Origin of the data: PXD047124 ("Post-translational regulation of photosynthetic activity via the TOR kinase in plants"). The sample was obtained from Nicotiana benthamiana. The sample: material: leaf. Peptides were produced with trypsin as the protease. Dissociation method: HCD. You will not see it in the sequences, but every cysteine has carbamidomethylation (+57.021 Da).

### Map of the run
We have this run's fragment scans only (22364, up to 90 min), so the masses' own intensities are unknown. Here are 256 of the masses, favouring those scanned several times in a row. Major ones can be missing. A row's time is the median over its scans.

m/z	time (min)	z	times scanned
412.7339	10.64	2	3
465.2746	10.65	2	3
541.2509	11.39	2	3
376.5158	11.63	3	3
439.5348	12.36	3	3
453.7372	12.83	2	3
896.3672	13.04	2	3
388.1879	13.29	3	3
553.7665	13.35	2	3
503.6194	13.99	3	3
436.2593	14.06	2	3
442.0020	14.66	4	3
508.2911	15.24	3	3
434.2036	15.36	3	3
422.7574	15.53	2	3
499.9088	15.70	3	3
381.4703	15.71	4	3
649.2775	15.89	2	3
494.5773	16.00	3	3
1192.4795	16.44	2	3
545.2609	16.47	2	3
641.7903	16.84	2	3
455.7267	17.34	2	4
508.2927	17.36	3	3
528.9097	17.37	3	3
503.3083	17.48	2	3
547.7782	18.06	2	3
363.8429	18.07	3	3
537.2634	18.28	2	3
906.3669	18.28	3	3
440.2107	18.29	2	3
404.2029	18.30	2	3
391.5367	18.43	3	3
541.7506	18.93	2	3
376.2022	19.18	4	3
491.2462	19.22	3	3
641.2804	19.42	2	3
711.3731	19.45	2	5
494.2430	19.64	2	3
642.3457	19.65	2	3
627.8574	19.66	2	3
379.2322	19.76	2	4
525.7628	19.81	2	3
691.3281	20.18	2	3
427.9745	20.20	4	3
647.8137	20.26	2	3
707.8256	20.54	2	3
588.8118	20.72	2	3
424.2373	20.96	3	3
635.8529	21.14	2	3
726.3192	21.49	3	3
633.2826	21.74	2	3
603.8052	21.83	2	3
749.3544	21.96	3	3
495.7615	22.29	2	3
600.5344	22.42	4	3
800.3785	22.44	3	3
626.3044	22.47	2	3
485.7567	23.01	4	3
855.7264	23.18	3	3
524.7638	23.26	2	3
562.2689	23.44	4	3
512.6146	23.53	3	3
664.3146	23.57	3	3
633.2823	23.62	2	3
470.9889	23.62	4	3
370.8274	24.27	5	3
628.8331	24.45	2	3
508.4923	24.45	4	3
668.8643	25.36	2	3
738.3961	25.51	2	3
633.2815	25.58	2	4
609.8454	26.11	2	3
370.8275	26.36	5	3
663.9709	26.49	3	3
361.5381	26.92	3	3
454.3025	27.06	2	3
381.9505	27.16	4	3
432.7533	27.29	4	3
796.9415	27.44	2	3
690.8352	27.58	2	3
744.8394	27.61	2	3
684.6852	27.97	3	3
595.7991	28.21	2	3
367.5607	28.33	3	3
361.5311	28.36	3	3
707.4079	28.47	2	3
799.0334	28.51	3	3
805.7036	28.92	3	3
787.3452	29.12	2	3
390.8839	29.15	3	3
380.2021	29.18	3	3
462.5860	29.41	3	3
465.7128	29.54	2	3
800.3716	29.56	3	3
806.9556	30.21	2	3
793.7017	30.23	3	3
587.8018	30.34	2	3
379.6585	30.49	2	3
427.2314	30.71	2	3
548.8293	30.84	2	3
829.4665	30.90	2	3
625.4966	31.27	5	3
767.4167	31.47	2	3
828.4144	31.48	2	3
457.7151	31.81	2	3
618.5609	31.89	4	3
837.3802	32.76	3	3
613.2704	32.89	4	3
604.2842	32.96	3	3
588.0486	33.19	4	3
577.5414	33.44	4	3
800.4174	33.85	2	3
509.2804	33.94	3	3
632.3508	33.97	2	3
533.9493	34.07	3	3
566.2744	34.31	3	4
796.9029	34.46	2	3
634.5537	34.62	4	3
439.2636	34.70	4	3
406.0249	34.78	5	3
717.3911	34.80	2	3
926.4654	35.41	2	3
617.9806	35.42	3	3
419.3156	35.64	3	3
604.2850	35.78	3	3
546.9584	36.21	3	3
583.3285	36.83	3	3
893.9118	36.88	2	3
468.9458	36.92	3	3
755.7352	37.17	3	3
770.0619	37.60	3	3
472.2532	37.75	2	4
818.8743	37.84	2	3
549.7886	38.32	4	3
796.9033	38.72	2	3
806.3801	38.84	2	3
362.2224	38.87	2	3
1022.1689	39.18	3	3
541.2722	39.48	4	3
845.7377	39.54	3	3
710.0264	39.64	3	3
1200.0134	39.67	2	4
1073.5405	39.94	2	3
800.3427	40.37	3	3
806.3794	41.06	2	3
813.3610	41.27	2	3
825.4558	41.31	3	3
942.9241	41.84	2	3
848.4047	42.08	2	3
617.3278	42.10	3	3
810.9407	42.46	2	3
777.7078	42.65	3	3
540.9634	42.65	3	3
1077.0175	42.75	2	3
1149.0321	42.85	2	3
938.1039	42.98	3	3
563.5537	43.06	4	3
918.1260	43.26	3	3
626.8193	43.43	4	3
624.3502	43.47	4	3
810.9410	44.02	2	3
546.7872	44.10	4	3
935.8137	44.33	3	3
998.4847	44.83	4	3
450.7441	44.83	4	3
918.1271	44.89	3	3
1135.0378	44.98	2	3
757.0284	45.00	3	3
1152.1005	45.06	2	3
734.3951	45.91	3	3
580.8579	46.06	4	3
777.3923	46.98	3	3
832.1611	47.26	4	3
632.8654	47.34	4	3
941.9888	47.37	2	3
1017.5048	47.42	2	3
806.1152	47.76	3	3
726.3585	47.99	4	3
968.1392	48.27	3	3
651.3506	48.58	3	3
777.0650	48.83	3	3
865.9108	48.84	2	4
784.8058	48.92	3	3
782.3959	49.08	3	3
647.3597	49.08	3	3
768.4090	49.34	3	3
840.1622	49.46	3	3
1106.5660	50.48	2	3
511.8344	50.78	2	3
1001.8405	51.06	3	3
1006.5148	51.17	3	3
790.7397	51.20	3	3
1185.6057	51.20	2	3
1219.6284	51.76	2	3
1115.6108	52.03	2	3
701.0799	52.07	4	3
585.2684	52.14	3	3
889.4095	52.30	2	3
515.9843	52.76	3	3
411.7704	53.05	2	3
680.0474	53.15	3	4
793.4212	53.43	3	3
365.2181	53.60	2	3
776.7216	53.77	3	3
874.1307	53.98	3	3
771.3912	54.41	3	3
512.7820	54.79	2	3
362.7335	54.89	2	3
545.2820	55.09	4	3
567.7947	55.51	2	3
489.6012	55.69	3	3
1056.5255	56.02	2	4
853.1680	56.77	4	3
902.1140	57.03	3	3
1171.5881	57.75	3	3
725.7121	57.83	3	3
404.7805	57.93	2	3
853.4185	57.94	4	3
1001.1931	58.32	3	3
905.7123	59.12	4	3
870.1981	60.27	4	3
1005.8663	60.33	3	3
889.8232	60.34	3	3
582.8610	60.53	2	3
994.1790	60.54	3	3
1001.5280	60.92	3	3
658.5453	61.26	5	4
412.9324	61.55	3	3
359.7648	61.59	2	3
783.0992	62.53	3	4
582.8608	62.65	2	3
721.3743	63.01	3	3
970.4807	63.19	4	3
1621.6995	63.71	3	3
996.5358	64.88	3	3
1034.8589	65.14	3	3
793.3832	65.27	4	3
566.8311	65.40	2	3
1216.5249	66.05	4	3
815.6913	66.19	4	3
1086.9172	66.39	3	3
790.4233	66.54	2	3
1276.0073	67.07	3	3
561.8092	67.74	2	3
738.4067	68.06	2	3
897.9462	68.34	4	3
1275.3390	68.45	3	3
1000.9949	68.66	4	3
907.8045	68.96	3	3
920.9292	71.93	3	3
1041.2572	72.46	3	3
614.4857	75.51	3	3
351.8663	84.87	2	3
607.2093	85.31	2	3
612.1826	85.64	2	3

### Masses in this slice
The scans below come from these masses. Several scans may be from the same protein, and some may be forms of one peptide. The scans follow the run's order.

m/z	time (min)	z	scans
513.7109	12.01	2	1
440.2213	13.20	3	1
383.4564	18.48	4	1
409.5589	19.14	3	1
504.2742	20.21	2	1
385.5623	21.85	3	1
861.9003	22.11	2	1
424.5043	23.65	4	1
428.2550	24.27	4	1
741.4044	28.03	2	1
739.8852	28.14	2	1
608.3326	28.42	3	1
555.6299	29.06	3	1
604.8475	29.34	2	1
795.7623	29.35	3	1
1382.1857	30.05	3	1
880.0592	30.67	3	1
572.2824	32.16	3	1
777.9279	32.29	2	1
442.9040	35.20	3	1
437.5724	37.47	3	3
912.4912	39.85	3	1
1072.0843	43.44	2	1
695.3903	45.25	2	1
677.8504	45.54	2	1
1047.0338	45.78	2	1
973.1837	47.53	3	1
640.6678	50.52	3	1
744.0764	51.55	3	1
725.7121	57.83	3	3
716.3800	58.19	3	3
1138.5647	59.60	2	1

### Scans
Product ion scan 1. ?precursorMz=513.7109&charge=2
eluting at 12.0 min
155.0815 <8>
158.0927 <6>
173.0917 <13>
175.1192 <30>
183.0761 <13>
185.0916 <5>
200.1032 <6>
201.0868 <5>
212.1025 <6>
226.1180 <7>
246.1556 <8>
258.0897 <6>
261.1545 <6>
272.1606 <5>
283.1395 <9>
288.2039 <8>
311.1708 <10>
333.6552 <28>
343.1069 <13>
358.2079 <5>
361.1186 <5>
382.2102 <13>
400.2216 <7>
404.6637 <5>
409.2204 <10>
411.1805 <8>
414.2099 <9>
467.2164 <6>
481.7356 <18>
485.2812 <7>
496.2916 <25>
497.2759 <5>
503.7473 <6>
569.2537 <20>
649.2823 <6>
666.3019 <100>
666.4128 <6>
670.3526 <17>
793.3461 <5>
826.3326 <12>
Putative peptide: EACPCYAR 99%
From: Gibberellin-regulated protein 9-like (LOC104244441, A0A1U7Y894, Nicotiana sylvestris)
Fragment ions: {"y1-17": 158.09, "a2": 173.09, "y1": 175.12, "b2-18": 183.08, "b2": 201.09, "y2": 246.16, "internal-CP": 258.09, "y5(2+)": 333.66, "b3-18": 343.11, "b3": 361.12, "y3": 409.22, "y4": 569.25, "y5-17": 649.28, "y5": 666.30, "y6": 826.33}

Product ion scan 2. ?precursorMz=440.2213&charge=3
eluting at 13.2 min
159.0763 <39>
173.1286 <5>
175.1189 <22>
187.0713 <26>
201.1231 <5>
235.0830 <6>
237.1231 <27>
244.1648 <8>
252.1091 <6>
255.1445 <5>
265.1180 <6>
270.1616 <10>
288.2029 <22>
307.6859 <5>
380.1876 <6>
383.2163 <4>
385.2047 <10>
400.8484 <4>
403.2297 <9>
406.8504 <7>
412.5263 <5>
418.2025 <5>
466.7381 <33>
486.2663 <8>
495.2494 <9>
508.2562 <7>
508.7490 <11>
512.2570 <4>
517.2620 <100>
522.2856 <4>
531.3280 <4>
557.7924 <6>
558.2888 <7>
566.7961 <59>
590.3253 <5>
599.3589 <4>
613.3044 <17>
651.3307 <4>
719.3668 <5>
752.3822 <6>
Putative peptide: DAVTYTEHARR 99%
From: Histone H4 (LOC104249611, A0A1U7Z0C3, Nicotiana sylvestris)
Fragment ions: {"a2": 159.08, "internal-VT-28": 173.13, "y1": 175.12, "b2": 187.07, "internal-VT": 201.12, "internal-TY-28": 237.12, "internal-TY": 265.12, "y4(2+)": 270.16, "y6(2+)": 385.20, "y7(2+)": 466.74, "y8-18(2+)": 508.26, "y8-17(2+)": 508.75, "y8(2+)": 517.26, "y4-17": 522.29, "y9-18(2+)": 557.79, "y9-17(2+)": 558.29, "y9(2+)": 566.80, "y5-17": 651.33, "y6-17": 752.38}

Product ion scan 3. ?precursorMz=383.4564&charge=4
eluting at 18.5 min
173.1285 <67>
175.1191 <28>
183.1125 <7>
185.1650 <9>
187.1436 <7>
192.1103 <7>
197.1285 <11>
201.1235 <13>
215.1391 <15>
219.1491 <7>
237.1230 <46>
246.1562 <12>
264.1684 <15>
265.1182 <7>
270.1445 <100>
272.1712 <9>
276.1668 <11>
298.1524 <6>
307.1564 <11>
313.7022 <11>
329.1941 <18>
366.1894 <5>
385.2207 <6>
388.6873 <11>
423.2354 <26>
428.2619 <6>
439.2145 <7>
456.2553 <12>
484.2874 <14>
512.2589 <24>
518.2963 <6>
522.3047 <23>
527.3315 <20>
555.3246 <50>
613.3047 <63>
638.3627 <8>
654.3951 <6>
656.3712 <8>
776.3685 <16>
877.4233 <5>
Putative peptide: VIRDAVTYTEHAR 99%
From: Histone H4 (LOC104249611, A0A1U7Z0C3, Nicotiana sylvestris)
Fragment ions: {"y1": 175.12, "a2": 185.17, "y3(2+)": 192.11, "y2": 246.16, "y5-18(2+)": 298.15, "y5(2+)": 307.16, "y3-17": 366.19, "internal-IRD": 385.22, "y6(2+)": 388.69, "y7(2+)": 439.21, "internal-IRDA": 456.26, "b4": 484.29, "y4": 512.26, "a5": 527.33, "b5": 555.32, "y5": 613.30, "b6": 654.40, "y6": 776.37, "y7": 877.42}

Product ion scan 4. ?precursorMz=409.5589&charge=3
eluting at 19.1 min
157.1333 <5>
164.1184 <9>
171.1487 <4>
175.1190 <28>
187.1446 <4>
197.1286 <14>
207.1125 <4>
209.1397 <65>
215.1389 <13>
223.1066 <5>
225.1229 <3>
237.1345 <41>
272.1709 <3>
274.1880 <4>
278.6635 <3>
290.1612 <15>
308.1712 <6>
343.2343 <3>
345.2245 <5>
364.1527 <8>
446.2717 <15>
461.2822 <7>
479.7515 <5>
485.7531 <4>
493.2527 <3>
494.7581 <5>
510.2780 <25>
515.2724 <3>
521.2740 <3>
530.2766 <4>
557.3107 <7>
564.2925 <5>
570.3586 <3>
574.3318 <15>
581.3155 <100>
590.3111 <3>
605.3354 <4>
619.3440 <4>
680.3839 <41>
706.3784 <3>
Putative peptide: unknown

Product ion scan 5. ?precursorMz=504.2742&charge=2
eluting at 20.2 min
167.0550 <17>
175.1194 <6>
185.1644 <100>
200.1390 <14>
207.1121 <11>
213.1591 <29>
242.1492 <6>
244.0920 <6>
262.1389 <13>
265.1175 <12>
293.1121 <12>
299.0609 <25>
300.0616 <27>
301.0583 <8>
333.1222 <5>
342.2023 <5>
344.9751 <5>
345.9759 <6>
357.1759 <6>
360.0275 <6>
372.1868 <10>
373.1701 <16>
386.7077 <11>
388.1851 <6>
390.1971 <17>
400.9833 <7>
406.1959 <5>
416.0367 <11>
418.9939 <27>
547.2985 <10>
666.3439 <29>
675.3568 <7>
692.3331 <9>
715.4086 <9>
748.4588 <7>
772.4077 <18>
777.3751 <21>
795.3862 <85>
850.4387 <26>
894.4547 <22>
Putative peptide: LVEYLQDK 98%
From: Large ribosomal subunit protein bL12c (P36688, Nicotiana sylvestris) (or a close relative)
Fragment ions: {"a2": 185.16, "b2": 213.16, "internal-LQ": 242.15, "internal-QD": 244.09, "y2": 262.14, "internal-EY-28": 265.12, "internal-EY": 293.11, "b3": 342.20, "internal-LQD": 357.18, "y3-18": 372.19, "y3-17": 373.17, "internal-EYL-18": 388.19, "y3": 390.20, "internal-EYL": 406.20, "y5": 666.34, "y6-18": 777.38, "y6": 795.39, "y7": 894.45}

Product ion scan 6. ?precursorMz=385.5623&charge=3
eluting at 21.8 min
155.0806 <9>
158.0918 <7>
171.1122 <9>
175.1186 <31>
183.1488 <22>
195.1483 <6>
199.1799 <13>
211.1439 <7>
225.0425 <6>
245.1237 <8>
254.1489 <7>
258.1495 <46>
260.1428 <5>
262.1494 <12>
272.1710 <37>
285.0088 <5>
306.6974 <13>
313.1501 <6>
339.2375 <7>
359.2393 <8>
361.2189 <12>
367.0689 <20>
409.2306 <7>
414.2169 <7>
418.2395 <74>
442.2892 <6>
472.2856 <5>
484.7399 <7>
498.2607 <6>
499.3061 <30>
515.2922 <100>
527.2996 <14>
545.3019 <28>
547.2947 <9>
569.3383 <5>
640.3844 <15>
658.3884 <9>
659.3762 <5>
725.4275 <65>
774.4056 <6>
Putative peptide: LGMKPIPGVSR 99%
From: Nascent polypeptide-associated complex subunit alpha-like protein (LOC104249460, A0A1U7YQF1, Nicotiana sylvestris)
Fragment ions: {"internal-PG": 155.08, "y1-17": 158.09, "b2": 171.11, "y1": 175.12, "internal-PI-28": 183.15, "internal-PI": 211.14, "y2-17": 245.12, "internal-PGV": 254.15, "y5(2+)": 258.15, "internal-MK": 260.14, "y2": 262.15, "internal-KPI": 339.24, "y3": 361.22, "internal-GMKP": 414.22, "y4": 418.24, "y5-17": 498.26, "a5": 499.31, "y5": 515.29, "b5": 527.30, "b6": 640.38, "y7": 725.43}

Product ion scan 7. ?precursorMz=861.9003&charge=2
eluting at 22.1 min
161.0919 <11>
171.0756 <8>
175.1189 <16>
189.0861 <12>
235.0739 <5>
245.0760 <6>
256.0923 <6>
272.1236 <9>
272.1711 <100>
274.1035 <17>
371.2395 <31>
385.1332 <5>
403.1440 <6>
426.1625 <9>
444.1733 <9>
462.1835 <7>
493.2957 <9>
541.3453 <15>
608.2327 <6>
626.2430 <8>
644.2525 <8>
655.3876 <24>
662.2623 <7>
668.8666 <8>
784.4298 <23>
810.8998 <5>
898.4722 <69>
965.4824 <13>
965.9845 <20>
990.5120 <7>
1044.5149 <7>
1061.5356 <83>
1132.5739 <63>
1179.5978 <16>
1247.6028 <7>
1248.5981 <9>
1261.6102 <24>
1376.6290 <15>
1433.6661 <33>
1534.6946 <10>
Putative peptide: TSTGDEAYNENGLVPR 99%
From: Delta-aminolevulinic acid dehydratase (LOC104235927, A0A1U7X7J1, Nicotiana sylvestris)
Fragment ions: {"a2": 161.09, "b2-18": 171.08, "y1": 175.12, "b2": 189.09, "internal-DE": 245.08, "internal-TGD-18": 256.09, "b3-18": 272.12, "y2": 272.17, "internal-TGD": 274.10, "y3": 371.24, "internal-TGDE": 403.14, "b5-18": 444.17, "b5": 462.18, "y5": 541.35, "b7-18": 644.25, "y6": 655.39, "b7": 662.26, "y7": 784.43, "y8": 898.47, "y9-17": 1044.51, "y9": 1061.54, "y10": 1132.57, "y11": 1261.61, "y13": 1433.67}

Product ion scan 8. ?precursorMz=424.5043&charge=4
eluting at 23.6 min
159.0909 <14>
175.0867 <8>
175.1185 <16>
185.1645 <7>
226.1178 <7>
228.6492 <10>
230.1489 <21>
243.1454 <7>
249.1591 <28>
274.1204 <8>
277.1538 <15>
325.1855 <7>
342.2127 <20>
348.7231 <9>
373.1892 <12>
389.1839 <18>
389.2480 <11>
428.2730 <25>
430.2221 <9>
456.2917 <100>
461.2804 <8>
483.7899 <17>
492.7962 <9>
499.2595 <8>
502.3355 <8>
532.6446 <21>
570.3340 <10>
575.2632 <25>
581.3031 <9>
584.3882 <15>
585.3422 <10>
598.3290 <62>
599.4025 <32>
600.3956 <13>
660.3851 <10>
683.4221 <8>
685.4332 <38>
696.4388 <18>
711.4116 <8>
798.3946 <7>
Putative peptide: VLRDNIQ[+0.9840]GITKPAIR 95%; alternatively VLRDNIQGITKPAIR with an M+1 precursor 5%
Deamidation and a 13C precursor both add about 1 Da.
From: Histone H4 (LOC104249611, A0A1U7Z0C3, Nicotiana sylvestris)
Fragment ions for the leading candidate: {"y1": 175.12, "a2": 185.16, "y4(2+)": 228.65, "internal-TK": 230.15, "y3-17": 342.21, "y8(2+)": 428.27, "y4": 456.29, "y9-18(2+)": 483.79, "y9(2+)": 492.80, "internal-LRDN": 499.26, "y14(3+)": 532.64, "a5": 570.33, "b5-17": 581.30, "y5": 584.39, "b5": 598.33, "a6": 683.42, "y6": 685.43, "b6": 711.41}

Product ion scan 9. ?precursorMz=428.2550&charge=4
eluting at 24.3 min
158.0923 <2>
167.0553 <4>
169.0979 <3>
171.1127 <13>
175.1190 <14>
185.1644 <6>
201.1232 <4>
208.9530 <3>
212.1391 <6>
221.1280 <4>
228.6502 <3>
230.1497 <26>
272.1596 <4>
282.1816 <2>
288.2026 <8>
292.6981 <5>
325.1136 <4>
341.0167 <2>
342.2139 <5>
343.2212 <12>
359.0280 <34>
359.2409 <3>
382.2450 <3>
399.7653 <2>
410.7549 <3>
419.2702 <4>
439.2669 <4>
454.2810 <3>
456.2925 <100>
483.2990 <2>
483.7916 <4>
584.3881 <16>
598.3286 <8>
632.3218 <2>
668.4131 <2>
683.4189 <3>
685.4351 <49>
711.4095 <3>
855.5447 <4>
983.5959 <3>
Putative peptide: none found

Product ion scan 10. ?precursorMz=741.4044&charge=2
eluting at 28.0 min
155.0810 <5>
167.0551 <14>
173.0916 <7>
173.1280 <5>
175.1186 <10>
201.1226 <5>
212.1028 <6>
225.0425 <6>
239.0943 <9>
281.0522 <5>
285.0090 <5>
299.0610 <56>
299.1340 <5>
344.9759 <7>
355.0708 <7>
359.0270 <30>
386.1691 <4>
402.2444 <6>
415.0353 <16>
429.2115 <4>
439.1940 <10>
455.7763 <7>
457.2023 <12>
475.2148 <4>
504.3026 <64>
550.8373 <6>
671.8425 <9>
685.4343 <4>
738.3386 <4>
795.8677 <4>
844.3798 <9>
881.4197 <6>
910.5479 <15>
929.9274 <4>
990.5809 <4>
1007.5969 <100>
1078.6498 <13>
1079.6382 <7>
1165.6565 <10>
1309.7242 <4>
Putative peptide: ATGSSAPPQGLLGLGR 99%
From: Protein ASPARTIC PROTEASE IN GUARD CELL 2 (LOC104227595, A0A1U7WVA9, Nicotiana sylvestris)
Fragment ions: {"b2-18": 155.08, "b2": 173.09, "y1": 175.12, "b3-18": 212.10, "b4-18": 299.13, "b5-18": 386.17, "y4": 402.24, "y9(2+)": 455.78, "b6-18": 457.20, "b6": 475.21, "y10(2+)": 504.30, "y7": 685.43, "y9": 910.55, "y10-17": 990.58, "y10": 1007.60, "y12": 1165.66, "y14": 1309.72}

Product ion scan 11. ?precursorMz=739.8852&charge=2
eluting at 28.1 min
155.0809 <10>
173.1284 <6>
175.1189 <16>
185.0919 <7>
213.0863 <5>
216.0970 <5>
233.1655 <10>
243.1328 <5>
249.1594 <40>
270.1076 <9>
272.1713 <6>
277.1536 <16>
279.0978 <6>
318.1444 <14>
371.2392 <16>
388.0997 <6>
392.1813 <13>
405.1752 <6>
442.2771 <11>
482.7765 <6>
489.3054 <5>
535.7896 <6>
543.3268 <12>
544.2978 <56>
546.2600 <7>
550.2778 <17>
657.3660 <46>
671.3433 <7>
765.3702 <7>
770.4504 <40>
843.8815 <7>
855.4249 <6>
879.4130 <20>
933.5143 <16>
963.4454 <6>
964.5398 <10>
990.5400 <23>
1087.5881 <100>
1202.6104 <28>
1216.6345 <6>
Putative peptide: LYDPGYLNTAPVR 99%
From: Citrate synthase (LOC104228294, A0A1U7WWI5, Nicotiana sylvestris)
Fragment ions: {"internal-PG": 155.08, "y1": 175.12, "internal-DP-28": 185.09, "internal-DP": 213.09, "internal-NT": 216.10, "a2": 249.16, "internal-DPG": 270.11, "b2": 277.15, "internal-YD": 279.10, "internal-PGY": 318.14, "y3": 371.24, "b3": 392.18, "y4": 442.28, "y10-17(2+)": 535.79, "y5": 543.33, "y10(2+)": 544.30, "b5": 546.26, "y6": 657.37, "y7": 770.45, "y8": 933.51, "y9": 990.54, "y10": 1087.59, "y11": 1202.61}

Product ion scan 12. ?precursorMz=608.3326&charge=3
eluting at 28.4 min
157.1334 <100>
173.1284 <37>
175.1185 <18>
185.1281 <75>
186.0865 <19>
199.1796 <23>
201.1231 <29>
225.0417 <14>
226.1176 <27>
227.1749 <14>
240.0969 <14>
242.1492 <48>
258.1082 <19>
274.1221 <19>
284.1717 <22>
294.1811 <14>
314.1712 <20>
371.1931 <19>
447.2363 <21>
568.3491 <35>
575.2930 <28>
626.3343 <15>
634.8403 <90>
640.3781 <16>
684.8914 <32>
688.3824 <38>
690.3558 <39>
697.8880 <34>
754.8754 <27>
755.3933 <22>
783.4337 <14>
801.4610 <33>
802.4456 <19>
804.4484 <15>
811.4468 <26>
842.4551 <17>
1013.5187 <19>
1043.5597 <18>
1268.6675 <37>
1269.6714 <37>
Putative peptide: no reliable match

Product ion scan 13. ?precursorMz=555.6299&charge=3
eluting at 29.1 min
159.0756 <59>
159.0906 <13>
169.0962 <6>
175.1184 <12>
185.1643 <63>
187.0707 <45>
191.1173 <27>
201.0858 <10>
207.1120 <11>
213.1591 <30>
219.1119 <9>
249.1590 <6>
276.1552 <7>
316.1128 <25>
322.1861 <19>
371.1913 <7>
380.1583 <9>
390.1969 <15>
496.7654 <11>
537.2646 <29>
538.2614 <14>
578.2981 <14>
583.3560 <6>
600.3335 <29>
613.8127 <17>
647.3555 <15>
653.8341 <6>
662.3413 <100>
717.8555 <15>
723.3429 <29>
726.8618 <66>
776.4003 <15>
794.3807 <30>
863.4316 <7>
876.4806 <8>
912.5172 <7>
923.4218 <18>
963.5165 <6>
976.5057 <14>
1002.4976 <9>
Putative peptide: LVEPAYTAVRNEFR 99%
From: a variant or close relative of Protein ASPARTIC PROTEASE IN GUARD CELL 2 (LOC104227595, A0A1U7WVA9, Nicotiana sylvestris)
Fragment ions: {"internal-PA": 169.10, "y1": 175.12, "a2": 185.16, "b2": 213.16, "y2": 322.19, "y8(2+)": 496.77, "y9(2+)": 578.30, "y10(2+)": 613.81, "y11-17(2+)": 653.83, "y11(2+)": 662.34, "y12-18(2+)": 717.86, "y12(2+)": 726.86, "y13(2+)": 776.40}

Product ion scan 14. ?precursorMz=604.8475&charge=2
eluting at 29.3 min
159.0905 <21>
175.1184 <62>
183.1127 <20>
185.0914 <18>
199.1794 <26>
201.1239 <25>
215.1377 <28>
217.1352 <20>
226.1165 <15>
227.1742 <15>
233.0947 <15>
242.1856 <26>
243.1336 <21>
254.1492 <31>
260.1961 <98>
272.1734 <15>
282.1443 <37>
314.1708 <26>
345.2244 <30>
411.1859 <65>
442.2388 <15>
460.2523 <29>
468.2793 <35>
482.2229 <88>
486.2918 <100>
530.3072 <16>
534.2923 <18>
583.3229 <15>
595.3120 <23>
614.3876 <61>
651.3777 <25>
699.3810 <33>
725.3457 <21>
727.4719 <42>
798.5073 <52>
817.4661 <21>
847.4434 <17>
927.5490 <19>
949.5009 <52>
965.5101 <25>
Putative peptide: [-17.0265]-QGLEALKPELK 99%
From: Malate dehydrogenase (LOC104212592, A0A1U7VD24, Nicotiana sylvestris)
Fragment ions: {"internal-LE-28": 215.14, "y2-18": 242.19, "internal-LE": 243.13, "a3": 254.15, "y2": 260.20, "b3": 282.14, "internal-LEA": 314.17, "b4": 411.19, "y4-18": 468.28, "b5": 482.22, "y4": 486.29, "b6": 595.31, "y5": 614.39, "y6": 727.47, "y7": 798.51, "y8": 927.55, "b9": 949.50}

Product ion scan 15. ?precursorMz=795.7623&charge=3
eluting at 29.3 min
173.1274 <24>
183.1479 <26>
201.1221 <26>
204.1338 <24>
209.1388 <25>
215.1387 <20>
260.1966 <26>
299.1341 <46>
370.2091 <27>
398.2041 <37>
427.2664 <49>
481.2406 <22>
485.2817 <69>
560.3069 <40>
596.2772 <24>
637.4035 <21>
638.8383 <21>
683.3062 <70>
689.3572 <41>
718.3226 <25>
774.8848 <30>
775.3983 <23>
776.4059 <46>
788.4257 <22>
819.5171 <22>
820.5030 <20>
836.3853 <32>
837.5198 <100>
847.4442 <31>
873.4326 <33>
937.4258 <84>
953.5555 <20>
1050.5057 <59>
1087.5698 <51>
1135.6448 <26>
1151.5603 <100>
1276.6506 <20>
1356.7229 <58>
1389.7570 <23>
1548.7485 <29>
Putative peptide: IGKQPITVPSNVTLTM[+15.9949]EGQDLK 99%
From: Large ribosomal subunit protein uL6c (LOC107760041, A0A1S3X1I5, Nicotiana tabacum)
Fragment ions: {"internal-TV-28": 173.13, "internal-TV": 201.12, "internal-IT": 215.14, "y2": 260.20, "internal-PSN": 299.13, "internal-VPSN": 398.20, "b4": 427.27, "y5": 560.31, "b6": 637.40, "y6": 689.36, "y14(2+)": 774.88, "b8-18": 819.52, "b8-17": 820.50, "y7": 836.39, "b8": 837.52, "y8-64": 873.43, "y8": 937.43, "y9": 1050.51, "y10-64": 1087.57, "b11": 1135.64, "y10": 1151.56, "y14": 1548.75}

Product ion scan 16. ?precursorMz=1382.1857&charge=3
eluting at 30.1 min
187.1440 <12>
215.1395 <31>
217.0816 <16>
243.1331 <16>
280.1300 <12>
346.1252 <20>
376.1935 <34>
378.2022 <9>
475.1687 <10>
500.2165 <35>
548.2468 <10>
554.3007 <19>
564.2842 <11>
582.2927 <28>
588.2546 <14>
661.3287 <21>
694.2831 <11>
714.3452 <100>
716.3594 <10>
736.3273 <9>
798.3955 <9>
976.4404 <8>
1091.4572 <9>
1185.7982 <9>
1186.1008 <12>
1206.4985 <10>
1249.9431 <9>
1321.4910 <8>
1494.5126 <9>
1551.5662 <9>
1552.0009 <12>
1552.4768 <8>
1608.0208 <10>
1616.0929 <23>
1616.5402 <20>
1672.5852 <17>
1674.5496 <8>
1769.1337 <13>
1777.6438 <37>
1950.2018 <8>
Putative peptide: IESEEPIIEDEEDDDDEDDDDDKDDDDAEDLGDGSGR with an M+3 precursor 90%
From: Nascent polypeptide-associated complex subunit alpha-like protein (LOC104249460, A0A1U7YQF1, Nicotiana sylvestris)
Fragment ions: {"a2": 215.14, "b2": 243.13, "internal-ESE": 346.13, "y4": 376.19, "internal-ESEE": 475.17, "y6": 548.25, "b5": 588.25, "y7": 661.33, "b7": 798.40, "y10": 976.44, "y11": 1091.46, "y12": 1206.50, "y23(2+)": 1249.94, "y13": 1321.49, "y30(2+)": 1672.59, "y32-17(2+)": 1769.13, "y32(2+)": 1777.64, "y35(2+)": 1950.20}

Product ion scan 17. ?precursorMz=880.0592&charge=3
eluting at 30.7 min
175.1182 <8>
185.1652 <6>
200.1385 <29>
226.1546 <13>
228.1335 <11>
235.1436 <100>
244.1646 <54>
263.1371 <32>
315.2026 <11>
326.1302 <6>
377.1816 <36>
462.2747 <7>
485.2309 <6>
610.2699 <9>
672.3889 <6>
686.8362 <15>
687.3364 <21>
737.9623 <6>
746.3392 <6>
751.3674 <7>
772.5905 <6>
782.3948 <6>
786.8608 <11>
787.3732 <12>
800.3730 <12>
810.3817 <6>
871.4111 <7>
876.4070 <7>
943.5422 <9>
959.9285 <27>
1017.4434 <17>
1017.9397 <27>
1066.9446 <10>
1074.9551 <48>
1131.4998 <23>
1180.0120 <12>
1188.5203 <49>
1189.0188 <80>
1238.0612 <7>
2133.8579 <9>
Putative peptide: YVNIDDCWAEPQRDDQGNFAPK 99%
From: a variant or close relative of Alpha-galactosidase (LOC104232642, A0A1U7XCL5, Nicotiana sylvestris)
Fragment ions: {"internal-NI-28": 200.14, "y2-18": 226.15, "internal-NI": 228.13, "a2": 235.14, "y2": 244.16, "b2": 263.14, "y3": 315.20, "b3": 377.18, "y4": 462.27, "y12(2+)": 686.84, "y12(2+) 13C": 687.34, "y13(2+)": 751.37, "y14(2+)": 786.86, "y15-17(2+)": 871.41, "y8": 876.41, "y16(2+)": 959.93, "y17(2+)": 1017.44, "y17(2+) 13C": 1017.94, "y18(2+)": 1074.96, "y19(2+)": 1131.50, "y20-17(2+)": 1180.01, "y20(2+)": 1188.52, "b20-18(2+)": 1189.02, "y21(2+)": 1238.06}

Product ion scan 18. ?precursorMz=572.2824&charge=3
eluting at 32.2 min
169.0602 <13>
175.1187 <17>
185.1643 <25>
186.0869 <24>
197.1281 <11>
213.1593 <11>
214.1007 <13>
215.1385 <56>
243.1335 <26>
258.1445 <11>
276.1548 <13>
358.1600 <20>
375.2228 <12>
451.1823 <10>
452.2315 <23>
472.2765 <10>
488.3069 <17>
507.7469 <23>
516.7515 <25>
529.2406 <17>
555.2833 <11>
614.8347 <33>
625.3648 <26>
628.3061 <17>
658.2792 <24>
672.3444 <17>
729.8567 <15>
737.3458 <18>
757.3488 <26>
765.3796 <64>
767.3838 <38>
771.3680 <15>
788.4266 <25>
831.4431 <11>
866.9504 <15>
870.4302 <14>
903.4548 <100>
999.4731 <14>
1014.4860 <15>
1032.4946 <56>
Putative peptide: GQADDIRNEADELLR 90%
From: ATP-dependent Clp protease proteolytic subunit (LOC104246668, A0A1U7YPS2, Nicotiana sylvestris)
Fragment ions: {"b2-17": 169.06, "y1": 175.12, "b2": 186.09, "y10(2+)": 614.83, "y11(2+)": 672.34, "y12(2+)": 729.86, "y13(2+)": 765.38}

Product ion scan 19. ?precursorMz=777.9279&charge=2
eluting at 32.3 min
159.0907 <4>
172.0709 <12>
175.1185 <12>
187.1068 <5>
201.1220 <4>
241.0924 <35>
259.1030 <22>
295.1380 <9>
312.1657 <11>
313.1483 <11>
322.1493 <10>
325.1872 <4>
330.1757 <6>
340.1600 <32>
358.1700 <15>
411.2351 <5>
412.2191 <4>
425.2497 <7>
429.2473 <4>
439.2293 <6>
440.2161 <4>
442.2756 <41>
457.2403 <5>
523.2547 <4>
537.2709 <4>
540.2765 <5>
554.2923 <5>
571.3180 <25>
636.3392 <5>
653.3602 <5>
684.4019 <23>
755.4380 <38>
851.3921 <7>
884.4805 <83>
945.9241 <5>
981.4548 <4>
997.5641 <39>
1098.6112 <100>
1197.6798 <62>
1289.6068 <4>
Putative peptide: GNSVVTIEALEPVAR 99%
From: Small nuclear ribonucleoprotein G (LOC104242149, A0A1U7XTU2, Nicotiana sylvestris)
Fragment ions: {"b2": 172.07, "y1": 175.12, "internal-SV": 187.11, "internal-VT": 201.12, "b3-18": 241.09, "b3": 259.10, "a4": 330.18, "b4-18": 340.16, "b4": 358.17, "y4-17": 425.25, "a5": 429.25, "b5-18": 439.23, "b5-17": 440.22, "y4": 442.28, "b5": 457.24, "b6-18": 540.28, "y5-17": 554.29, "y5": 571.32, "b7-18": 653.36, "y6": 684.40, "y7": 755.44, "y8": 884.48, "y9": 997.56, "y10": 1098.61, "y11": 1197.68}

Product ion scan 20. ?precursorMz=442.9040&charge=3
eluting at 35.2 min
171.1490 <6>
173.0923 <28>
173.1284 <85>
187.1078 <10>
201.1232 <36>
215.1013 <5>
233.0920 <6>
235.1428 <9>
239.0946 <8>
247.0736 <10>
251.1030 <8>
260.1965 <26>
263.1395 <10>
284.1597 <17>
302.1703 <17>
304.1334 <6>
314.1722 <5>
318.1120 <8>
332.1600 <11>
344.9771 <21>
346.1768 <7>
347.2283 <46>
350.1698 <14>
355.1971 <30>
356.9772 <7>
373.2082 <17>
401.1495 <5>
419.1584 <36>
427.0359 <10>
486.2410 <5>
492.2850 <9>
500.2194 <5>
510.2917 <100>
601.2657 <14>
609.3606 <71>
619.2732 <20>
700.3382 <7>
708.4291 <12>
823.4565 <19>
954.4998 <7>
Putative peptide: TVTAMDVVYSLK 99%
From: a variant or close relative of Histone H4 (LOC104249611, A0A1U7Z0C3, Nicotiana sylvestris)
Fragment ions: {"internal-TA": 173.09, "a2": 173.13, "internal-DV-28": 187.11, "b2": 201.12, "internal-DV": 215.10, "internal-YS-18": 233.09, "internal-VY-28": 235.14, "internal-MD": 247.07, "internal-YS": 251.10, "y2": 260.20, "internal-VY": 263.14, "b3-18": 284.16, "b3": 302.17, "internal-TAM": 304.13, "internal-DVV": 314.17, "internal-AMD": 318.11, "internal-VYS-18": 332.16, "y3": 347.23, "internal-VYS": 350.17, "b4-18": 355.20, "b4": 373.21, "internal-TAMD": 419.16, "b5-18": 486.24, "y4-18": 492.29, "y4": 510.29, "b6-18": 601.27, "y5": 609.36, "b6": 619.27, "b7-18": 700.34, "y6": 708.43, "y7": 823.46, "y8": 954.50}

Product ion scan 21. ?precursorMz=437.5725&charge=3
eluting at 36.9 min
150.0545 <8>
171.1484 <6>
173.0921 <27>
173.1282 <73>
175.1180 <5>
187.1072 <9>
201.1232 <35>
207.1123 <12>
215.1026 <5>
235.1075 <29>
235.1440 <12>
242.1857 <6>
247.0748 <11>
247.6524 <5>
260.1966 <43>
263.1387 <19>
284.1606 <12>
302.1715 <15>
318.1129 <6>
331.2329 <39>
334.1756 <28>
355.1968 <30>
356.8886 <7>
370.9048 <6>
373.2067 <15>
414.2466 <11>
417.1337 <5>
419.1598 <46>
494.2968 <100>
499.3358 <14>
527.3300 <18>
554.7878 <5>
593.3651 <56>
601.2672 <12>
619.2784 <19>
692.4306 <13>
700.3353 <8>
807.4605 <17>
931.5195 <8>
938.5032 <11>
Putative peptide: TVTAMDVVYALK 99%
From: Histone H4 (LOC104249611, A0A1U7Z0C3, Nicotiana sylvestris)
Fragment ions: {"internal-TA": 173.09, "a2": 173.13, "internal-DV-28": 187.11, "b2": 201.12, "internal-YA-28": 207.11, "internal-DV": 215.10, "internal-YA": 235.11, "internal-VY-28": 235.14, "y2-18": 242.19, "internal-MD": 247.07, "y4(2+)": 247.65, "y2": 260.20, "internal-VY": 263.14, "b3-18": 284.16, "b3": 302.17, "internal-AMD": 318.11, "y3": 331.23, "internal-VYA": 334.18, "b4-18": 355.20, "b4": 373.21, "internal-TAMD": 419.16, "y4": 494.30, "y5": 593.37, "b6-18": 601.27, "b6": 619.28, "y6": 692.43, "b7-18": 700.34, "y7": 807.46, "y8": 938.50}

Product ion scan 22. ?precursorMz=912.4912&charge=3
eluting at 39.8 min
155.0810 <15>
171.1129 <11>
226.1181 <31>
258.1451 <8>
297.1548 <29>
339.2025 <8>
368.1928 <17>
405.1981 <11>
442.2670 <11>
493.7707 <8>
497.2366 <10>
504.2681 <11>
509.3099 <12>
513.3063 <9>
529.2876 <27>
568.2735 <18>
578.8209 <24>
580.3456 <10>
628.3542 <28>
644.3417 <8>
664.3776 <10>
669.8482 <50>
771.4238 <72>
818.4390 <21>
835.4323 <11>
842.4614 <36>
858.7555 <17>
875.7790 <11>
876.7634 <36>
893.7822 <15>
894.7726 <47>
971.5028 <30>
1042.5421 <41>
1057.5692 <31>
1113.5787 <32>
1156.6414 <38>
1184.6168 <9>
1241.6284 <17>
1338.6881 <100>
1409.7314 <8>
Putative peptide: LGVTAASFAPAAVVAAPGAAAEAPAVVEEK 99%
From: Large ribosomal subunit protein bL12c (P36688, Nicotiana sylvestris)
Fragment ions: {"internal-PG": 155.08, "b2": 171.11, "internal-APG": 226.12, "y2-18": 258.15, "internal-AAPG": 297.15, "internal-PAAV": 339.20, "internal-PGAAA": 368.19, "y3": 405.20, "b5": 442.27, "internal-PGAAAE": 497.24, "y4": 504.27, "internal-PAAVVA": 509.31, "b6": 513.31, "y14(2+)": 669.85, "y7": 771.42, "b9": 818.44, "y8": 842.46, "y9": 971.50, "y10": 1042.54, "b12": 1057.57, "y11": 1113.58, "b13": 1156.64, "y12": 1184.62, "y13": 1241.63, "y14": 1338.69, "y15": 1409.73}

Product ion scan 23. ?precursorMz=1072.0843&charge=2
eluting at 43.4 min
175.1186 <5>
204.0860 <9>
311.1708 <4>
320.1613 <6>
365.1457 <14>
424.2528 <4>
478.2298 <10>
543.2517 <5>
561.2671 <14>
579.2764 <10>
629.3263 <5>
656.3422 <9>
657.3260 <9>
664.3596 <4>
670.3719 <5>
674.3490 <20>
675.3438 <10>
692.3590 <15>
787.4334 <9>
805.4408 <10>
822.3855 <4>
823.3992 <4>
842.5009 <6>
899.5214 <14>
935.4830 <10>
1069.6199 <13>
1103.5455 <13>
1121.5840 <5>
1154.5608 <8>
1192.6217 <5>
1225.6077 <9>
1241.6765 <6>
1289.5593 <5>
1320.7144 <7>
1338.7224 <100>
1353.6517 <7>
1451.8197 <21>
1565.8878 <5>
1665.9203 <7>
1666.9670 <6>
Putative peptide: SYNITLLPGDGIGPEVISVAK 90%
From: 3-isopropylmalate dehydrogenase (LOC104242144, A0A1U7Y9D5, Nicotiana sylvestris)
Fragment ions: {"b3": 365.15, "b4": 478.23, "b5-18": 561.27, "b5": 579.28, "b6-18": 674.35, "b6-17": 675.34, "b6": 692.36, "b7-18": 787.43, "b7": 805.44, "y8": 842.50, "y9": 899.52, "y11": 1069.62, "y13": 1241.68, "y14-18": 1320.71, "y14": 1338.72, "y15": 1451.82, "y17": 1665.92}

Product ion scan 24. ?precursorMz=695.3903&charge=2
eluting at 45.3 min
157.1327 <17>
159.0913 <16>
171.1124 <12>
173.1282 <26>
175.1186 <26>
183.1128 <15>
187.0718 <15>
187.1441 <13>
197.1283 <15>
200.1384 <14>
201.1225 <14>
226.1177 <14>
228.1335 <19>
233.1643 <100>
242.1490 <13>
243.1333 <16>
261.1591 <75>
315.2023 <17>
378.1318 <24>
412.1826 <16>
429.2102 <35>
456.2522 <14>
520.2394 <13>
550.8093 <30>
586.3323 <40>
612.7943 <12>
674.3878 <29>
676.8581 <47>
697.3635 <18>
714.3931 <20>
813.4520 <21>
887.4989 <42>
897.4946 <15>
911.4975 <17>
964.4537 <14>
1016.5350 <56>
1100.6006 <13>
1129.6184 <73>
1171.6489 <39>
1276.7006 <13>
Putative peptide: IFLENVIRDAVT 99%
From: Histone H4 (LOC104249611, A0A1U7Z0C3, Nicotiana sylvestris)
Fragment ions: {"internal-AV": 171.11, "internal-DA": 187.07, "y2-18": 201.12, "a2": 233.16, "internal-LE": 243.13, "b2": 261.16, "b9(2+)": 550.81, "b10(2+)": 586.33, "y6": 674.39, "y8": 887.50, "y9": 1016.54, "b9": 1100.60, "y10": 1129.62, "b10": 1171.65, "y11": 1276.70}

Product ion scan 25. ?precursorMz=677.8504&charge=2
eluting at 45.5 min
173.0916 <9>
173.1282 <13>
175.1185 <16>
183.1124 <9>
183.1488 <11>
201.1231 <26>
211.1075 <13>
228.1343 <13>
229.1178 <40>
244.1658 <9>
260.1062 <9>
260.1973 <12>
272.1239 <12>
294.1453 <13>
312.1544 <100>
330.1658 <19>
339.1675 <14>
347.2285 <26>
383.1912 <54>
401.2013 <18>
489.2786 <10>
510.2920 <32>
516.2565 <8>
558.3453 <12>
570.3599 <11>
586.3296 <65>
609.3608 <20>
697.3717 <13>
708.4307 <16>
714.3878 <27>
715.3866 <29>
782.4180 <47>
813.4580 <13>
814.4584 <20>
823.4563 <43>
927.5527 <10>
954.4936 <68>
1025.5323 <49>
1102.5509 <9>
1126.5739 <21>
Relative to scan 20, the neutral mass is about 28.00 Da heavier. The peaks in common include that scan's y2, y3, y4, y5, y6, y7 and y8. Shifted by that mass: scan 20's b2 to 229.12, b3 to 330.17, b4 to 401.20.
Putative peptide: [+27.9949]-TVTAMDVVYSLK 85%
From: a variant or close relative of Histone H4 (LOC104249611, A0A1U7Z0C3, Nicotiana sylvestris)
Fragment ions: {"internal-TA": 173.09, "a2": 201.12, "b2-18": 211.11, "b2": 229.12, "y2": 260.20, "b3-18": 312.15, "b3": 330.17, "y3": 347.23, "b4-18": 383.19, "b4": 401.20, "y4": 510.29, "y5": 609.36, "y6": 708.43, "y7": 823.46, "y8": 954.49, "y9": 1025.53, "y10": 1126.57}

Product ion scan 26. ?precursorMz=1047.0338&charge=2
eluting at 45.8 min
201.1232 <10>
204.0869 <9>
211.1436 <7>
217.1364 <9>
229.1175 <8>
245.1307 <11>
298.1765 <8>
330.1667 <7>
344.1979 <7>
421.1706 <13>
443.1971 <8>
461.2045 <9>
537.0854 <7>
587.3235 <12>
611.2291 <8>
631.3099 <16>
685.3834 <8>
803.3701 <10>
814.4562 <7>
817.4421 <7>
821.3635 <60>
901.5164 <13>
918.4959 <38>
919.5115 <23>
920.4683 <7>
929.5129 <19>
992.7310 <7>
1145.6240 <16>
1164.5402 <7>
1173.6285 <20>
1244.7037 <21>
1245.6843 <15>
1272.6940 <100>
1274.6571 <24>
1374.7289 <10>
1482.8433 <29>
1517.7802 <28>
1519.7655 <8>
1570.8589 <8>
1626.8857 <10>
Putative peptide: MLSEIGSVENIPEFIEGVK with an M+2 precursor 90%
From: Citrate synthase (LOC104228294, A0A1U7WWI5, Nicotiana sylvestris)
Fragment ions: {"a2": 217.14, "b2": 245.13, "internal-LSE": 330.17, "b4-18": 443.20, "b4": 461.20, "b6": 631.31, "y8": 918.50, "y10": 1145.62, "y11": 1274.66, "y14": 1517.78}

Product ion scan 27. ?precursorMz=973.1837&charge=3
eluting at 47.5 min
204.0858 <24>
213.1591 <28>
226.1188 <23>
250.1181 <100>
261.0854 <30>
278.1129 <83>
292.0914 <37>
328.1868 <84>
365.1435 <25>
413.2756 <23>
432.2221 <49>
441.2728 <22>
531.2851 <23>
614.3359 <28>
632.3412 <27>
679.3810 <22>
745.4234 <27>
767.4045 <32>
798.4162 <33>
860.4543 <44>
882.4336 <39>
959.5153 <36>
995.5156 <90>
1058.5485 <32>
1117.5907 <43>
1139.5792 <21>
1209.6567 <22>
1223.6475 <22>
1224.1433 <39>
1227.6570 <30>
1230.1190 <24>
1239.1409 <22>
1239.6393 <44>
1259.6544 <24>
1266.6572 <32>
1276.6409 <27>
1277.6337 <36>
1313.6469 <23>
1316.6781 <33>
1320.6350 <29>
Putative peptide: IVDIPPSALAFNPSTGAGTIIDSGTVFTR 90%
From: Protein ASPARTIC PROTEASE IN GUARD CELL 2 (LOC104227595, A0A1U7WVA9, Nicotiana sylvestris)
Fragment ions: {"b2": 213.16, "b3": 328.19, "a4": 413.28, "b4": 441.27, "y7": 767.40, "y8": 882.43, "y9": 995.52, "y11": 1209.66, "y25-18(2+)": 1230.12, "y25(2+)": 1239.14, "y25(2+) 13C": 1239.64, "y12": 1266.66}

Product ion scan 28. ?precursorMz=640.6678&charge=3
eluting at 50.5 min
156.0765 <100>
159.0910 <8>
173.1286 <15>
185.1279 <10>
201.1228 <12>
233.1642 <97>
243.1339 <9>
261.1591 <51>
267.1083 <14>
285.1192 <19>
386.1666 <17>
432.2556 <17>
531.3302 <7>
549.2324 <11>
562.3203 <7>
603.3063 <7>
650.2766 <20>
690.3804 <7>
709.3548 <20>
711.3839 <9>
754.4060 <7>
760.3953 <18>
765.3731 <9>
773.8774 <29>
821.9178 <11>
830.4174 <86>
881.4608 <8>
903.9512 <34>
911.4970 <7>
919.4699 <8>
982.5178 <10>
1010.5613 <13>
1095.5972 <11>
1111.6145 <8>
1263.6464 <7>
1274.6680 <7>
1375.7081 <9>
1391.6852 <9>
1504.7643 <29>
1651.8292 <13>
Putative peptide: IFLENVIRDAVTYTEH 99%
From: Histone H4 (LOC104249611, A0A1U7Z0C3, Nicotiana sylvestris)
Fragment ions: {"y1": 156.08, "internal-VT-28": 173.13, "internal-VT": 201.12, "a2": 233.16, "internal-LE": 243.13, "b2": 261.16, "y2-18": 267.11, "y2": 285.12, "y3": 386.17, "y4": 549.23, "y5": 650.28, "y12(2+)": 709.35, "y13(2+)": 773.88, "y14(2+)": 830.42, "y15(2+)": 903.95}

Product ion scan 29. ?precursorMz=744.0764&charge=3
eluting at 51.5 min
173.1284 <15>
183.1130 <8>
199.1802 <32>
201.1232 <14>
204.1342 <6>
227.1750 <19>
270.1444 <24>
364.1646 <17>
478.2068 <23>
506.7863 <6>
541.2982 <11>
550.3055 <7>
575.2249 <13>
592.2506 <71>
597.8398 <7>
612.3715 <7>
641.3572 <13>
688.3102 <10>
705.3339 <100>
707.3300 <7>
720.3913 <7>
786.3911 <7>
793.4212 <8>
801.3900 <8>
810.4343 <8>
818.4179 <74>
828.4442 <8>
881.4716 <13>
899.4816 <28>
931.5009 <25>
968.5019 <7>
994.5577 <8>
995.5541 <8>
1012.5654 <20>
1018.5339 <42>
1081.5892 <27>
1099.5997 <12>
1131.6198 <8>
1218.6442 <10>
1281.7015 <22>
Putative peptide: LLGTNLDTALSLSLLLNNCGK 99%
From: 14 kDa proline-rich protein DC2.15-like (LOC104247326, A0A1U7YI39, Nicotiana sylvestris)
Fragment ions: {"internal-LS-28": 173.13, "internal-LS-18": 183.11, "a2": 199.18, "internal-LS": 201.12, "y2": 204.13, "b2": 227.18, "y3": 364.16, "y4": 478.21, "y5-17": 575.22, "y5": 592.25, "b6": 612.37, "y6-17": 688.31, "y6": 705.33, "y7-17": 801.39, "b8-18": 810.43, "y7": 818.42, "b8": 828.44, "b9-18": 881.47, "b9": 899.48, "y8": 931.50, "b10-18": 994.56, "b10-18 13C": 995.55, "b10": 1012.57, "y9": 1018.53, "b11-18": 1081.59, "b11": 1099.60, "y10": 1131.62, "y11": 1218.64, "b13-18": 1281.70}

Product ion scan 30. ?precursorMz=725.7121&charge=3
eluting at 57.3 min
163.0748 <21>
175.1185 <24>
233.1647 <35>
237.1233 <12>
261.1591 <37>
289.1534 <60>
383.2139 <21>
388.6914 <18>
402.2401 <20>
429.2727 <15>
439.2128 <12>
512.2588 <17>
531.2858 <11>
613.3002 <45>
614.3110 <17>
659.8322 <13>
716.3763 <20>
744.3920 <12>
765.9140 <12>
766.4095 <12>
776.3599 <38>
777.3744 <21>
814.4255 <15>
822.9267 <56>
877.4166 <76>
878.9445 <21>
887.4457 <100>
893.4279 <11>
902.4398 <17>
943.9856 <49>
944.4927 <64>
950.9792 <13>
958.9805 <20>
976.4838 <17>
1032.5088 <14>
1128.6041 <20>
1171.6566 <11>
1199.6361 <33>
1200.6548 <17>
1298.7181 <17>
Against scan 3, the neutral mass is about 644.32 Da heavier. Recurring here: scan 3's y1, y4, y5, y6, y6(2+), y7 and y7(2+). Moved by the same mass: that scan's b4 to 1128.60 (b9 here), b5 to 1199.64 (b10 here), b6 to 1298.72 (b11 here).
Putative peptide: [+27.9949]-IFLENVIRDAVTYTEHAR 85%
From: Histone H4 (LOC104249611, A0A1U7Z0C3, Nicotiana sylvestris)
Fragment ions: {"y1": 175.12, "a2": 261.16, "b2": 289.15, "y3": 383.21, "y6(2+)": 388.69, "b3": 402.24, "y7(2+)": 439.21, "y4": 512.26, "b4": 531.29, "y5": 613.30, "y11(2+)": 659.83, "y12(2+)": 716.38, "b6": 744.39, "y13(2+)": 765.91, "y13(2+) 13C": 766.41, "y6": 776.36, "y14-17(2+)": 814.43, "y14(2+)": 822.93, "y7": 877.42, "y15-17(2+)": 878.94, "y15(2+)": 887.45, "y16(2+)": 943.99, "y16(2+) 13C": 944.49, "y8": 976.48, "b9": 1128.60, "b10": 1199.64, "b11": 1298.72}

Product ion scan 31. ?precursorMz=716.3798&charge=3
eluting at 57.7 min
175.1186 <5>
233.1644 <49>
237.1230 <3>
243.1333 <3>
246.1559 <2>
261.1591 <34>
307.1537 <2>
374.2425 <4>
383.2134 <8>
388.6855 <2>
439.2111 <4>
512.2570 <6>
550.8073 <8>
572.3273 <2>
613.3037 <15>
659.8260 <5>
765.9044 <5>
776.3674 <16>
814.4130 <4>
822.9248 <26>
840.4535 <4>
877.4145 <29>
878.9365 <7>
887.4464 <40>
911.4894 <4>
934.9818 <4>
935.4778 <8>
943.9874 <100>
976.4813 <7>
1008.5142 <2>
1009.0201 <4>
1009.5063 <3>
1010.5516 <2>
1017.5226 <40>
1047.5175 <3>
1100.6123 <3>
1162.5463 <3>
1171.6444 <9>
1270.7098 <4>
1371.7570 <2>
Compared with scan 30, this peptide measures about 28.00 Da lighter. The peaks in common include that scan's y7, y7(2+), y8, y11(2+), y13(2+), y14(2+), y15(2+) and y16(2+). Shifted by that mass: that scan's b2 to 261.16, b3 to 374.24, b9 to 1100.61, b10 to 1171.64, b11 to 1270.71.
Putative peptide: IFLENVIRDAVTYTEHAR 99%
From: Histone H4 (LOC104249611, A0A1U7Z0C3, Nicotiana sylvestris)
Fragment ions: {"y1": 175.12, "a2": 233.16, "internal-LE": 243.13, "y2": 246.16, "b2": 261.16, "y5(2+)": 307.15, "b3": 374.24, "y3": 383.21, "y6(2+)": 388.69, "y7(2+)": 439.21, "y4": 512.26, "b9(2+)": 550.81, "y5": 613.30, "y11(2+)": 659.83, "y13(2+)": 765.90, "y6": 776.37, "y14-17(2+)": 814.41, "y14(2+)": 822.92, "y7": 877.41, "y15-17(2+)": 878.94, "y15(2+)": 887.45, "y16-18(2+)": 934.98, "y16-17(2+)": 935.48, "y16(2+)": 943.99, "y8": 976.48, "y17-18(2+)": 1008.51, "y17-18(2+) 13C": 1009.02, "y17(2+)": 1017.52, "y9": 1047.52, "b9": 1100.61, "y10": 1162.55, "b10": 1171.64, "b11": 1270.71, "b12": 1371.76}

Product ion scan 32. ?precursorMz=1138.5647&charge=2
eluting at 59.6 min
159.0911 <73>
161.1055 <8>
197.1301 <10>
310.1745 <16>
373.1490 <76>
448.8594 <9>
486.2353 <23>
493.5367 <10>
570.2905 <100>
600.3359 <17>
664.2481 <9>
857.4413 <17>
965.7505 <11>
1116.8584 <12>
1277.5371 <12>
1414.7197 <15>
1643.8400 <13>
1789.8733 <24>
Putative peptide: DAWIFDIDDTLLSTVPYYK with an M+1 precursor 90%
From: Acid phosphatase 1-like (LOC104224048, A0A1U7W5M1, Nicotiana sylvestris)
Fragment ions: {"immonium W": 159.09, "y2": 310.17, "b3": 373.15, "b4": 486.24, "y4": 570.29, "y7": 857.44, "y12": 1414.72, "y15": 1789.87}

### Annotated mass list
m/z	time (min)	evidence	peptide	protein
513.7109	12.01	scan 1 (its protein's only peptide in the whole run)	EACPCYAR	Gibberellin-regulated protein 9-like (A0A1U7Y894) (rests on one peptide)
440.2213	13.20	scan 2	DAVTYTEHARR	Histone H4 (A0A1U7Z0C3)
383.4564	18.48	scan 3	VIRDAVTYTEHAR	Histone H4 (A0A1U7Z0C3)
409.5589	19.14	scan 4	no label	-
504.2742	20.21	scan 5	LVEYLQDK	Large ribosomal subunit protein bL12c (P36688) (or a close relative)
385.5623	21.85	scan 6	LGMKPIPGVSR	Nascent polypeptide-associated complex subunit alpha-like protein (A0A1U7YQF1)
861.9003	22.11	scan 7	TSTGDEAYNENGLVPR	Delta-aminolevulinic acid dehydratase (A0A1U7X7J1)
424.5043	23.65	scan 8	VLRDNIQ[+0.9840]GITKPAIR	Histone H4 (A0A1U7Z0C3)
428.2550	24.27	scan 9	no label	-
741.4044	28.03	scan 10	ATGSSAPPQGLLGLGR	Protein ASPARTIC PROTEASE IN GUARD CELL 2 (A0A1U7WVA9)
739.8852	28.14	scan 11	LYDPGYLNTAPVR	Citrate synthase (A0A1U7WWI5)
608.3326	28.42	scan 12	no label	-
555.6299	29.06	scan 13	LVEPAYTAVRNEFR	a variant or close relative of Protein ASPARTIC PROTEASE IN GUARD CELL 2 (A0A1U7WVA9)
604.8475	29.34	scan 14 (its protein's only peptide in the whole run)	[-17.0265]-QGLEALKPELK	Malate dehydrogenase (A0A1U7VD24) (rests on one peptide)
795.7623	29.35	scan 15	IGKQPITVPSNVTLTM[+15.9949]EGQDLK	Large ribosomal subunit protein uL6c (A0A1S3X1I5)
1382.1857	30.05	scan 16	IESEEPIIEDEEDDDDEDDDDDKDDDDAEDLGDGSGR with an M+3 precursor	Nascent polypeptide-associated complex subunit alpha-like protein (A0A1U7YQF1)
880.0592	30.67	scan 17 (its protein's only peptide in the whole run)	YVNIDDCWAEPQRDDQGNFAPK	a variant or close relative of Alpha-galactosidase (A0A1U7XCL5) (rests on one peptide)
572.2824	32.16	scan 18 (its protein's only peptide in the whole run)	GQADDIRNEADELLR	ATP-dependent Clp protease proteolytic subunit (A0A1U7YPS2) (rests on one peptide)
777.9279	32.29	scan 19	GNSVVTIEALEPVAR	Small nuclear ribonucleoprotein G (A0A1U7XTU2)
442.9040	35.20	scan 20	TVTAMDVVYSLK	a variant or close relative of Histone H4 (A0A1U7Z0C3)
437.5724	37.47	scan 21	TVTAMDVVYALK	Histone H4 (A0A1U7Z0C3)
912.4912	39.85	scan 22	LGVTAASFAPAAVVAAPGAAAEAPAVVEEK	Large ribosomal subunit protein bL12c (P36688)
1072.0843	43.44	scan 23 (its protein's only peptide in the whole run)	SYNITLLPGDGIGPEVISVAK	3-isopropylmalate dehydrogenase (A0A1U7Y9D5) (rests on one peptide)
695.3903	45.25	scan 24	IFLENVIRDAVT	Histone H4 (A0A1U7Z0C3)
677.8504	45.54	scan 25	[+27.9949]-TVTAMDVVYSLK	a variant or close relative of Histone H4 (A0A1U7Z0C3)
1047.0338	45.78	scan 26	MLSEIGSVENIPEFIEGVK with an M+2 precursor	Citrate synthase (A0A1U7WWI5)
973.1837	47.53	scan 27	IVDIPPSALAFNPSTGAGTIIDSGTVFTR	Protein ASPARTIC PROTEASE IN GUARD CELL 2 (A0A1U7WVA9)
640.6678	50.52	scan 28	IFLENVIRDAVTYTEH	Histone H4 (A0A1U7Z0C3)
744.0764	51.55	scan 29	LLGTNLDTALSLSLLLNNCGK	14 kDa proline-rich protein DC2.15-like (A0A1U7YI39)
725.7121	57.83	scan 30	[+27.9949]-IFLENVIRDAVTYTEHAR	Histone H4 (A0A1U7Z0C3)
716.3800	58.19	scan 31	IFLENVIRDAVTYTEHAR	Histone H4 (A0A1U7Z0C3)
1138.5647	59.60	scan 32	DAWIFDIDDTLLSTVPYYK with an M+1 precursor	Acid phosphatase 1-like (A0A1U7W5M1)

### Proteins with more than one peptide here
- Scans 2, 3, 8, 20, 21, 24, 25, 28, 30 and 31: 8 peptides of Histone H4 (LOC104249611, A0A1U7Z0C3, Nicotiana sylvestris) or of its close relatives.
- Scans 5 and 22: 2 peptides of Large ribosomal subunit protein bL12c (P36688, Nicotiana sylvestris). These scans cover residues 79-116 of its 186 residues. 1 of the peptides could also come from a close relative.
- Scans 6 and 16: 2 peptides of Nascent polypeptide-associated complex subunit alpha-like protein (LOC104249460, A0A1U7YQF1, Nicotiana sylvestris). These scans cover residues 20-56 and 73-83 of its 201 residues.
- Scans 10, 13 and 27: 3 peptides of Protein ASPARTIC PROTEASE IN GUARD CELL 2 (LOC104227595, A0A1U7WVA9, Nicotiana sylvestris) or of its close relatives.
- Scans 11 and 26: 2 peptides of Citrate synthase (LOC104228294, A0A1U7WWI5, Nicotiana sylvestris). These scans cover residues 94-106 and 334-352 of its 511 residues.